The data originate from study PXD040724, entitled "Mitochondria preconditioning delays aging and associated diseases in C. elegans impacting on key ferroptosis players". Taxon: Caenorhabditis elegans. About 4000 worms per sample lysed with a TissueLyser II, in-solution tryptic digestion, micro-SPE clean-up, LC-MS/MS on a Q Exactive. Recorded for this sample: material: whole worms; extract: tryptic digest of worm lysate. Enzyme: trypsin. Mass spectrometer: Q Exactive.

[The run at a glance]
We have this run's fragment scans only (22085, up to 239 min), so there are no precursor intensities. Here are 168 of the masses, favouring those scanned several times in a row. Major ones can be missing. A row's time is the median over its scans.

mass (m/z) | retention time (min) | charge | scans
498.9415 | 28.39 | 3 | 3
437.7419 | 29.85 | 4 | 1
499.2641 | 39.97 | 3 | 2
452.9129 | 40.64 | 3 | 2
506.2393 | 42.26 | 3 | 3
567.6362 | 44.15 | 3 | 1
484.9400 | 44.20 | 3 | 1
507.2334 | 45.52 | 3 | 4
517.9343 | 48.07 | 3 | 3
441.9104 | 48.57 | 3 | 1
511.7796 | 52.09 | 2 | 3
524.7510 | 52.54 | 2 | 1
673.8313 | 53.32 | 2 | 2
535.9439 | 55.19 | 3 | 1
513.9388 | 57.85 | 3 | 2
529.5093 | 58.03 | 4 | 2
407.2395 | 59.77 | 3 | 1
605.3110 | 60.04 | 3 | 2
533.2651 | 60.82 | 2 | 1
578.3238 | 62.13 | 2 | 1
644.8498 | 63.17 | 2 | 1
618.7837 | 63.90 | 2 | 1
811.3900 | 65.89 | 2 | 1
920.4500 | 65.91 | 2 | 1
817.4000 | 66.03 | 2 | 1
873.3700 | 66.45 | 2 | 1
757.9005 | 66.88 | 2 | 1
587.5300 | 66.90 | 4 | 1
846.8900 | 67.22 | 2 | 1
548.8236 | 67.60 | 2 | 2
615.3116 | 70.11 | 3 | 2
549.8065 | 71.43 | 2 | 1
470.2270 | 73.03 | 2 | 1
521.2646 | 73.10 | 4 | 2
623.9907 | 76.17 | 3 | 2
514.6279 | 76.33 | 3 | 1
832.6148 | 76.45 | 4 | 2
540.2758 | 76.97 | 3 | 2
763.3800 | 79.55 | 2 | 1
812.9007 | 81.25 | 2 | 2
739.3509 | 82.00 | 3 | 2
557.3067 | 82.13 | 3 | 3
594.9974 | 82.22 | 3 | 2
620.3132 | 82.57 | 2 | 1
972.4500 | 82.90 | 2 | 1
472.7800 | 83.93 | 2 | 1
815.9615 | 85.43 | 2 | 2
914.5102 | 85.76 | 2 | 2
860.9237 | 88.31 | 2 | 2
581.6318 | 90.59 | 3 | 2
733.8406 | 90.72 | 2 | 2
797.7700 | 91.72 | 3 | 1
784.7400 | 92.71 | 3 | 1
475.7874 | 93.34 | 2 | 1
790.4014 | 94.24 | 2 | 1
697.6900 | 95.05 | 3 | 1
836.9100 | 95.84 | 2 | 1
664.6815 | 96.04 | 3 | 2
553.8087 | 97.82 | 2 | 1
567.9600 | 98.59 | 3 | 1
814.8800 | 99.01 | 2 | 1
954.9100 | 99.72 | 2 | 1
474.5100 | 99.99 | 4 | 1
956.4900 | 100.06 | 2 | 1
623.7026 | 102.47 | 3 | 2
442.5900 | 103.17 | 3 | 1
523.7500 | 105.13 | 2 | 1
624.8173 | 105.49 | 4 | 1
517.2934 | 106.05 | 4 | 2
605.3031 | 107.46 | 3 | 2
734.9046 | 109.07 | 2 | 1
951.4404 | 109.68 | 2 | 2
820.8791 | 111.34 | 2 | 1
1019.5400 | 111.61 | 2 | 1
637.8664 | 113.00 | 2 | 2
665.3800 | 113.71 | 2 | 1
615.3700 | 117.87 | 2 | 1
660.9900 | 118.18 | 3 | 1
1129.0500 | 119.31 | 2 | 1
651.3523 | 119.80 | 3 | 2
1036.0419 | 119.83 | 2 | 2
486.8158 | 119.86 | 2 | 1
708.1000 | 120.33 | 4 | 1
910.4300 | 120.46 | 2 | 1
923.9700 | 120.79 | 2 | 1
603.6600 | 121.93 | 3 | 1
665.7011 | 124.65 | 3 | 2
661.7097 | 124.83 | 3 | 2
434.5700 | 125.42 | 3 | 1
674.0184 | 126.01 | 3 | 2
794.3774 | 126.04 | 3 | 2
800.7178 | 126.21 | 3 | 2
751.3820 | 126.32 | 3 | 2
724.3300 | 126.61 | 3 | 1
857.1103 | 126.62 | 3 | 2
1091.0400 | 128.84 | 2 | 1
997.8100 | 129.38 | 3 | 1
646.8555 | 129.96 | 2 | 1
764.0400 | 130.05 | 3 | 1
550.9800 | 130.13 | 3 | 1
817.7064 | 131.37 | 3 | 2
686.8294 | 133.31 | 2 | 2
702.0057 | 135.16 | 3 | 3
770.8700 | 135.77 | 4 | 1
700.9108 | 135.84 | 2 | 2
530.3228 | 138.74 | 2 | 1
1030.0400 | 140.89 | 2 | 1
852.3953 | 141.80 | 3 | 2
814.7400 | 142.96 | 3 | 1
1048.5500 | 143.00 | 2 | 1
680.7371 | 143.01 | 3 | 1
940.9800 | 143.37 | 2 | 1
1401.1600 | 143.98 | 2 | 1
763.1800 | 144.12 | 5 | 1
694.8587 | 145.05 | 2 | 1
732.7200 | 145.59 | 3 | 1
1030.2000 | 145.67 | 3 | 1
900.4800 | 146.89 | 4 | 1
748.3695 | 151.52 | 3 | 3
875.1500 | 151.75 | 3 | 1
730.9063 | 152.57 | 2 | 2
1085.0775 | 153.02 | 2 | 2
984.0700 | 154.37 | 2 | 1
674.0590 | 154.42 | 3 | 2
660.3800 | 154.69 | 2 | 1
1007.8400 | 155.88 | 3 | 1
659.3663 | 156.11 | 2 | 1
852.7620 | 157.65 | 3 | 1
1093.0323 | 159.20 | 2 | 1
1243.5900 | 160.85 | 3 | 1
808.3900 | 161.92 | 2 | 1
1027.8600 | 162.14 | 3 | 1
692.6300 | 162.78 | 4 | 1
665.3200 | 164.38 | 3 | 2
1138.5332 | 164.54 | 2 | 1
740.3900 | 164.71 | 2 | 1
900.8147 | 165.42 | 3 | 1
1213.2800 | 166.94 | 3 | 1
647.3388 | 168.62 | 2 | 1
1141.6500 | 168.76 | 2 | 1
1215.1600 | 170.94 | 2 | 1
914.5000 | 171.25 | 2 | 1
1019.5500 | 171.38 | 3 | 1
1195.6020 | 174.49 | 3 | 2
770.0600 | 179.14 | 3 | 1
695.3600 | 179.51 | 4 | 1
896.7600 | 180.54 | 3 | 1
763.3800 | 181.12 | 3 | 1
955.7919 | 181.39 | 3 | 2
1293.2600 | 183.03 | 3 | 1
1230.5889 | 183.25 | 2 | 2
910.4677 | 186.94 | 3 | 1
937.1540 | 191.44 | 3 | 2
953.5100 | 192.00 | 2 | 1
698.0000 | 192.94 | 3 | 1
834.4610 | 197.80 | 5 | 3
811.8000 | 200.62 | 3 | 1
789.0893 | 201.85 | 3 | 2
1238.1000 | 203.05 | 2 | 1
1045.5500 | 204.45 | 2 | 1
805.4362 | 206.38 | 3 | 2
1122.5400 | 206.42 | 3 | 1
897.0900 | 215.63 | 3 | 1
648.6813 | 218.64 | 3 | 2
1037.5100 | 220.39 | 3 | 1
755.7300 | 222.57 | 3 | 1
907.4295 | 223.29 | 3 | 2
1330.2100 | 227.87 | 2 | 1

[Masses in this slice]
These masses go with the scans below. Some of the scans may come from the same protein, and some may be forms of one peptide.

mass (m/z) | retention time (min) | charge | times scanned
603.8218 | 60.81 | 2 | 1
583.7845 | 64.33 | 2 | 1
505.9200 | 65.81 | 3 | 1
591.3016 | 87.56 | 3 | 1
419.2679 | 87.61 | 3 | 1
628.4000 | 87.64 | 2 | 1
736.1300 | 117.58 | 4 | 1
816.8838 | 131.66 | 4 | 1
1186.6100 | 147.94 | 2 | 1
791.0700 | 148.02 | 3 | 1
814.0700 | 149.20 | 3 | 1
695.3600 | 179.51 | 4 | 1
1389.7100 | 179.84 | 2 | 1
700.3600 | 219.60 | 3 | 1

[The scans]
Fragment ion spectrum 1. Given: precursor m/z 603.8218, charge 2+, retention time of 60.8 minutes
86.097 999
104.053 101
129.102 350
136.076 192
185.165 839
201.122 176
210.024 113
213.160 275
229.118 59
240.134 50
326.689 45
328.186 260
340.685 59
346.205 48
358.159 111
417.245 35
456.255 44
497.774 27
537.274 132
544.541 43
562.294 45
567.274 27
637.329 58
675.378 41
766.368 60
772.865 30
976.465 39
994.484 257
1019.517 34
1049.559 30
Identified fragments: 346.205 y3, 637.329 y5, 766.368 y6, 994.484 y8, 213.160 b2, 328.186 b3, 201.122 y2-NH3, 456.255 y4-H2O, 976.465 y8-H2O, 185.165 a2, 229.118 internal-DI, 358.159 internal-DIE, 86.097 imm L/I, 136.076 imm Y
Assignment: LVDIEYQQKA (prob. 0.99)
From: Short/branched chain specific acyl-CoA dehydrogenase, mitochondrial (acdh-3, O44549)

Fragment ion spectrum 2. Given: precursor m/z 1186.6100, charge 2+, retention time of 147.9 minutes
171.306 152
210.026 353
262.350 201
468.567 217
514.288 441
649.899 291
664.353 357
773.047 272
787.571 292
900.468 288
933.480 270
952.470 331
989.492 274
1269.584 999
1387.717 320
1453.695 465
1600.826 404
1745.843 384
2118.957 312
Identified fragments: 664.353 y6, 952.470 y10, 1269.584 y13, 1453.695 y15, 514.288 b5, 900.468 b9-H2O
Assignment: IVTEAIGSFALSETGSGSDAFALK with an M+1 precursor (prob. 0.60)
From: Short/branched chain specific acyl-CoA dehydrogenase, mitochondrial (acdh-3, O44549), if the peptide is right

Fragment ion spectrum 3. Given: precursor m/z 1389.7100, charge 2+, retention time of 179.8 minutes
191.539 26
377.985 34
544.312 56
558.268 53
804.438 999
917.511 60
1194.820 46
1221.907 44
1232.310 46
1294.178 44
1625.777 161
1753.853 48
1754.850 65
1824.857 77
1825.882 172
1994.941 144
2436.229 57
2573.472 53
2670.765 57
Identified fragments: 544.312 y4, 804.438 y6, 917.511 y7, 1625.777 y13, 1753.853 y14, 1824.857 y15, 1994.941 y17, 1754.850 y14 13C
Assignment: IGIGAQMLGLAQGC(+57.02)FDQTIPYLQQR (prob. 0.90)
From: Short/branched chain specific acyl-CoA dehydrogenase, mitochondrial (acdh-3, O44549)

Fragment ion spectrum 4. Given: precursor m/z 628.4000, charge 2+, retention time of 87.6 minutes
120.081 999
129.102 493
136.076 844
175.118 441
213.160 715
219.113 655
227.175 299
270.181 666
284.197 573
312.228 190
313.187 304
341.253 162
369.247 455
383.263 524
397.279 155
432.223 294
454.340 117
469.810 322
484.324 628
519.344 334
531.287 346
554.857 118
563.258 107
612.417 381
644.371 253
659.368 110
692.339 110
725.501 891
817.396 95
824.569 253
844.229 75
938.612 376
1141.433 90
Identified fragments: 175.118 y1, 484.324 y4, 612.417 y5, 725.501 y6, 824.569 y7, 938.612 y8, 469.810 y8 2+, 519.344 y9 2+, 554.857 y10 2+, 219.113 b2, 432.223 b4, 531.287 b5, 644.371 b6, 213.160 internal-VI, 313.187 internal-VNV, 341.253 internal-VIK, 120.081 imm F
Assignment: FAVNVIKPLVR (prob. 0.99)
From: Short/branched chain specific acyl-CoA dehydrogenase, mitochondrial (acdh-3, O44549)

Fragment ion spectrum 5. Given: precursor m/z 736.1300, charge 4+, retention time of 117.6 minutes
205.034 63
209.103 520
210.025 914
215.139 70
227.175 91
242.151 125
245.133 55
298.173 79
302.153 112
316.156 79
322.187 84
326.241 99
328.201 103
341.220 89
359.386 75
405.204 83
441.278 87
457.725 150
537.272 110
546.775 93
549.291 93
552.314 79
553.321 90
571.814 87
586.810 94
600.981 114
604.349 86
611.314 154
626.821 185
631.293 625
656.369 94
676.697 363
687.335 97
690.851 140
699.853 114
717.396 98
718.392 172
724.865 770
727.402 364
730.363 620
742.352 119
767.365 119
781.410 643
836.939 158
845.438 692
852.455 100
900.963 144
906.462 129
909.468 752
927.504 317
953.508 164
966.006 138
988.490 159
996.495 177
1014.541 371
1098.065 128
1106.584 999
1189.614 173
Identified fragments: 552.314 y10 2+, 724.865 y13 2+, 781.410 y14 2+, 845.438 y15 2+, 909.468 y16 2+, 966.006 y17 2+, 1014.541 y18 2+, 676.697 y18 3+, 1106.584 y20 2+, 209.103 b2, 322.187 b3, 631.293 b6, 316.156 b6 2+, 730.363 b7, 457.725 b9 2+, 626.821 b12 2+, 690.851 b13 2+, 836.939 y15-NH3 2+, 900.963 y16-NH3 2+, 1098.065 y20-NH3 2+, 405.204 b8-H2O 2+, 242.151 internal-LQ, 298.173 internal-SPL
Assignment: AHIDGHVPSPLQQLSEEESSIVGTVRR (prob. 0.90)
From: Short/branched chain specific acyl-CoA dehydrogenase, mitochondrial (acdh-3, O44549)

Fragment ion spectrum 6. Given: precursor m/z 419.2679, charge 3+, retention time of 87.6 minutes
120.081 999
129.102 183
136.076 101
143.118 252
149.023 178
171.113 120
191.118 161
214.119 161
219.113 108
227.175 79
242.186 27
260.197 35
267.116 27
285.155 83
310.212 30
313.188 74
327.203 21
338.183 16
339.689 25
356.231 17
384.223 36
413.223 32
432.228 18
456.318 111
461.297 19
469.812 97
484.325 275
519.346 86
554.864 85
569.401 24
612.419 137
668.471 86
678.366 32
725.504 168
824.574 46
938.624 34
Same neutral mass as scan 4, in a different charge state and at about the same time. Recurring here: scan 4's y4, y5, y6, y7, y8, y8 2+, y9 2+ and y10 2+.
Identified fragments: 484.325 y4, 612.419 y5, 725.504 y6, 824.574 y7, 938.624 y8, 469.812 y8 2+, 519.346 y9 2+, 554.864 y10 2+, 219.113 b2, 432.228 b4, 461.297 y8-NH3 2+, 191.118 a2, 143.118 internal-AV-CO, 171.113 internal-AV, 214.119 internal-VN, 242.186 internal-IK, 285.155 internal-AVN, 310.212 internal-PLV, 313.188 internal-VNV, 327.203 internal-NVI, 384.223 internal-AVNV, 120.081 imm F
Assignment: FAVNVIKPLVR (prob. 0.99)
From: Short/branched chain specific acyl-CoA dehydrogenase, mitochondrial (acdh-3, O44549)

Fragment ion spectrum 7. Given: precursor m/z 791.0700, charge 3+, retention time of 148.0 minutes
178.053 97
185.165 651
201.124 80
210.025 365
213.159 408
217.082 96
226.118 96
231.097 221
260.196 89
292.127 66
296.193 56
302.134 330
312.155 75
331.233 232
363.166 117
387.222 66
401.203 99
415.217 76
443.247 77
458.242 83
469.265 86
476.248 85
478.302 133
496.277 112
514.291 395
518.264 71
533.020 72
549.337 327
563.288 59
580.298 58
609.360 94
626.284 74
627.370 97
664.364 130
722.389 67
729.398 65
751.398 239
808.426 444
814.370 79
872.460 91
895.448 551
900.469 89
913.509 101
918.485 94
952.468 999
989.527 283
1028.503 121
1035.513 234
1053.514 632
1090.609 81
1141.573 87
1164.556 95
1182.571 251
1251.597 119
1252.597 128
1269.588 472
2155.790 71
Identified fragments: 260.196 y2, 331.233 y3, 478.302 y4, 549.337 y5, 664.364 y6, 751.398 y7, 808.426 y8, 895.448 y9, 952.468 y10, 1053.514 y11, 1182.571 y12, 1269.588 y13, 213.159 b2, 443.247 b4, 514.291 b5, 627.370 b6, 918.485 b9, 989.527 b10, 1035.513 y11-H2O, 518.264 y11-H2O 2+, 1164.556 y12-H2O, 1251.597 y13-H2O, 296.193 b3-H2O, 496.277 b5-H2O, 609.360 b6-H2O, 900.469 b9-H2O, 185.165 a2, 201.124 internal-VT, 217.082 internal-SE, 231.097 internal-TE, 292.127 internal-GSF, 302.134 internal-TEA, 363.166 internal-GSFA, 401.203 internal-VTEA, 415.217 internal-TEAI, 1252.597 y13-H2O 13C
Assignment: IVTEAIGSFALSETGSGSDAFALK (prob. 0.99)
From: Short/branched chain specific acyl-CoA dehydrogenase, mitochondrial (acdh-3, O44549)

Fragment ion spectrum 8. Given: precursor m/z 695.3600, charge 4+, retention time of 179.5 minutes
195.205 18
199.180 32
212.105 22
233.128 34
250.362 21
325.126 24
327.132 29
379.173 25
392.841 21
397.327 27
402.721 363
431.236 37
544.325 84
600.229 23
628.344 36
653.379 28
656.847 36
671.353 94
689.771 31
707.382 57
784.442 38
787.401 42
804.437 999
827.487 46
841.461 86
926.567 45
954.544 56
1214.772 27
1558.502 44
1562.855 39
Identified fragments: 431.236 y3, 544.325 y4, 707.382 y5, 804.437 y6, 402.721 y6 2+, 671.353 b7, 784.442 b8, 841.461 b9, 954.544 b10
Assignment: IGIGAQMLGLAQGC(+57.02)FDQTIPYLQQR (prob. 0.90)
From: Short/branched chain specific acyl-CoA dehydrogenase, mitochondrial (acdh-3, O44549)

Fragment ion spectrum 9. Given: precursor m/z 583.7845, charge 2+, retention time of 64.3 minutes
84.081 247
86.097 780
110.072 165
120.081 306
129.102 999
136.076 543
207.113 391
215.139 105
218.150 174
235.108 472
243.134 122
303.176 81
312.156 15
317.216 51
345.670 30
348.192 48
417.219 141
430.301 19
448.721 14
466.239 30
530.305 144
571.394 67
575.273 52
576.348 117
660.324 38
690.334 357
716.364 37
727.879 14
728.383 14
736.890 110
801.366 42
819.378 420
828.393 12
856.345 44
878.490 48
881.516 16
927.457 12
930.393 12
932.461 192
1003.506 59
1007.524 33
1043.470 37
Identified fragments: 303.176 y3, 417.219 y4, 530.305 y5, 690.334 y6, 345.670 y6 2+, 819.378 y7, 932.461 y8, 1003.506 y9, 235.108 b2, 348.192 b3, 801.366 y7-H2O, 207.113 a2, 575.273 precursor-NH3 2+, 215.139 internal-IE-CO, 243.134 internal-IE, 86.097 imm L/I, 136.076 imm Y
Assignment: YAIEC(+57.02)LNAGR (prob. 0.99)
From: Short/branched chain specific acyl-CoA dehydrogenase, mitochondrial (acdh-3, O44549)

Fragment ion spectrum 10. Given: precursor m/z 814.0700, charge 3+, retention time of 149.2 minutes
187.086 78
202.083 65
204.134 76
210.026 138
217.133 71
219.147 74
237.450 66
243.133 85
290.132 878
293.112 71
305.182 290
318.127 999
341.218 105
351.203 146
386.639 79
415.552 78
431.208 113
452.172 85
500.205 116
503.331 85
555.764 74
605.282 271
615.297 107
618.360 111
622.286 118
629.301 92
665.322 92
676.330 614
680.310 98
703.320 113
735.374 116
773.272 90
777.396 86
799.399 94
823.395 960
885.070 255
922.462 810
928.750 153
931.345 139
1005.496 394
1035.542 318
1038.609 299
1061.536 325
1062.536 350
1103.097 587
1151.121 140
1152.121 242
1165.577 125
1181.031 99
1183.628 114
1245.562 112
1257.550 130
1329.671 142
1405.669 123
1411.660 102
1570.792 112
Identified fragments: 305.182 y3, 605.282 y6, 676.330 y7, 823.395 y8, 922.462 y9, 1035.542 y10, 1329.671 y12, 1061.536 y20 2+, 318.127 b2, 431.208 b3, 555.764 b10 2+, 629.301 b11 2+, 1165.577 y11-NH3, 290.132 a2
Assignment: MWITNAGHAQFFLVFANADSAK with an M+1 precursor (prob. 0.80) / MWITN(+0.98)AGHAQFFLVFANADSAK (prob. 0.05)
From: Short/branched chain specific acyl-CoA dehydrogenase, mitochondrial (acdh-3, O44549)

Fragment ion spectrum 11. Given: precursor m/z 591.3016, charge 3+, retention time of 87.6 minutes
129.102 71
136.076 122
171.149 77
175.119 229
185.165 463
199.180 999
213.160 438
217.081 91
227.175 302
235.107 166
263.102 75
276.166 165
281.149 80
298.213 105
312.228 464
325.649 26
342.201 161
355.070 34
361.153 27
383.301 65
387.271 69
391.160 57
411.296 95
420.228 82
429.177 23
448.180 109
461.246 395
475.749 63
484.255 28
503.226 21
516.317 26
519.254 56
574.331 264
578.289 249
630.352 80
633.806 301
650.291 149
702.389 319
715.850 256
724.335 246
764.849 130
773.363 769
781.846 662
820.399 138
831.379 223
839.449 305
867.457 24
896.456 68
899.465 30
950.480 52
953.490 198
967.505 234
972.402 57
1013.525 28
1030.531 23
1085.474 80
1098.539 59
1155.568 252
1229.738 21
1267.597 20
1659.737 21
Identified fragments: 175.119 y1, 276.166 y2, 461.246 y4, 574.331 y5, 702.389 y6, 839.449 y7, 420.228 y7 2+, 967.505 y8, 484.255 y8 2+, 1098.539 y9, 1155.568 y10, 578.289 y10 2+, 715.850 y12 2+, 773.363 y13 2+, 227.175 b2, 342.201 b3, 950.480 y8-NH3, 633.806 y11-NH3 2+, 764.849 y13-NH3 2+, 199.180 a2, 235.107 internal-DF-CO, 263.102 internal-DF, 391.160 internal-DFQ, 448.180 internal-DFQG
Assignment: LIDFQGMQHQIGQTR (prob. 0.99)
From: Short/branched chain specific acyl-CoA dehydrogenase, mitochondrial (acdh-3, O44549)

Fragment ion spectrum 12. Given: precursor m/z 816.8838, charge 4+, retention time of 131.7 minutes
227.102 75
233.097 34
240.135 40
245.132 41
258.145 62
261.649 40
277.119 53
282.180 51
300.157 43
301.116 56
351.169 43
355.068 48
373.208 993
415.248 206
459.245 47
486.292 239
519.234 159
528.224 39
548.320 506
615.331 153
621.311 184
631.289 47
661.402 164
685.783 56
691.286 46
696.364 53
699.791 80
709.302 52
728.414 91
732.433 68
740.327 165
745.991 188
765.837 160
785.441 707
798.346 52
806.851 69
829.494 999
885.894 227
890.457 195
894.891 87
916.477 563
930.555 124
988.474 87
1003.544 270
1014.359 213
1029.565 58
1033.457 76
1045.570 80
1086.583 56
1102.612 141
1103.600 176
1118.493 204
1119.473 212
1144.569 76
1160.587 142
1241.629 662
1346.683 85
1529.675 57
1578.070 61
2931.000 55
Identified fragments: 373.208 y3, 486.292 y4, 615.331 y5, 728.414 y6, 785.441 y7, 916.477 y8, 1029.565 y9, 1086.583 y10, 1529.675 b13, 894.891 b16 2+, 1118.493 b20 2+, 745.991 b20 3+, 258.145 y2-H2O, 301.116 b5-H2O 2+, 699.791 b12-H2O 2+, 806.851 b14-H2O 2+, 885.894 b16-H2O 2+, 233.097 a2, 300.157 internal-GIE
Assignment: EMDDKSQMHQSVITGTFENGLMGIEIPEK (prob. 0.90)
From: Short/branched chain specific acyl-CoA dehydrogenase, mitochondrial (acdh-3, O44549)
Apparently also in the isolation window: C(+57.02)WSSDTYNPVPGVIENIPSC(+57.02)R, charge 3, m/z 817.71; its peaks: 519.234 y4, 1014.359 b8, 1144.569 y10, 1241.629 y11

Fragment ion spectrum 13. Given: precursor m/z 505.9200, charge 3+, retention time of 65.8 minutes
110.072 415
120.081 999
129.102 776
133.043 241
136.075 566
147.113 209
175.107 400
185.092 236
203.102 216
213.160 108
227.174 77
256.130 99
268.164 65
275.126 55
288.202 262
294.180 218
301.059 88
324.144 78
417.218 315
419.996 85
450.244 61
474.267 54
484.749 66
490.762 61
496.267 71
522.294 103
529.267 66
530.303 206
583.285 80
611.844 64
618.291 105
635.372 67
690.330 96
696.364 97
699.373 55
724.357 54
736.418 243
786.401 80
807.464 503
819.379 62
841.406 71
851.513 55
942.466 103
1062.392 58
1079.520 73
Identified fragments: 417.218 y4, 530.303 y5, 690.330 y6, 819.379 y7, 583.285 b5, 696.364 b6, 133.043 imm C(cam), 136.075 imm Y
Assignment: GYKYAIEC(+57.02)LNAGR with an M+1 precursor (prob. 0.90)
From: Short/branched chain specific acyl-CoA dehydrogenase, mitochondrial (acdh-3, O44549)

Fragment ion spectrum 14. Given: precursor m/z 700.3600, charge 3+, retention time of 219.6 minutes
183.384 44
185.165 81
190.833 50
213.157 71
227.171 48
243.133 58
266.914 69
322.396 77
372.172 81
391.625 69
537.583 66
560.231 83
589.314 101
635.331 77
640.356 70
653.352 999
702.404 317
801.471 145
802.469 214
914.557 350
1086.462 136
Identified fragments: 589.314 y5, 702.404 y6, 801.471 y7, 914.557 y8, 1086.462 b11
Assignment: YGGPGSSFFDAVLVIEELAK (prob. 0.90)
From: Short/branched chain specific acyl-CoA dehydrogenase, mitochondrial (acdh-3, O44549)

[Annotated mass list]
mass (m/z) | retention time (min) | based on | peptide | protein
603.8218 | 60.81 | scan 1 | LVDIEYQQKA | acdh-3
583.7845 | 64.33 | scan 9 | YAIEC(+57.02)LNAGR | acdh-3
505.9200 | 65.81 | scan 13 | GYKYAIEC(+57.02)LNAGR with an M+1 precursor | acdh-3
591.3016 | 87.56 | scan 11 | LIDFQGMQHQIGQTR | acdh-3
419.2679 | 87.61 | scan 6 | FAVNVIKPLVR | acdh-3
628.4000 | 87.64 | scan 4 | FAVNVIKPLVR | acdh-3
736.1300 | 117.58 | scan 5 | AHIDGHVPSPLQQLSEEESSIVGTVRR | acdh-3
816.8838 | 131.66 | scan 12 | EMDDKSQMHQSVITGTFENGLMGIEIPEK | acdh-3
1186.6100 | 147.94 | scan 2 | IVTEAIGSFALSETGSGSDAFALK with an M+1 precursor (uncertain) | acdh-3, if the peptide is right
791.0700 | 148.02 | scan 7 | IVTEAIGSFALSETGSGSDAFALK | acdh-3
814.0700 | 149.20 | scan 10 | MWITNAGHAQFFLVFANADSAK with an M+1 precursor (uncertain) | acdh-3
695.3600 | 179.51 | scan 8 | IGIGAQMLGLAQGC(+57.02)FDQTIPYLQQR | acdh-3
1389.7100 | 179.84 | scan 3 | IGIGAQMLGLAQGC(+57.02)FDQTIPYLQQR | acdh-3
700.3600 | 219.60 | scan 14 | YGGPGSSFFDAVLVIEELAK | acdh-3

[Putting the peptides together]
- Scans 1, 3, 4, 5, 6, 7, 8, 9, 10, 11, 12, 13 and 14: 11 peptides of Short/branched chain specific acyl-CoA dehydrogenase, mitochondrial (acdh-3, O44549). These scans cover residues 27-113, 149-172, 189-210, 265-302, 309-323 and 410-419 of its 419 residues. Scan 2 may belong here too.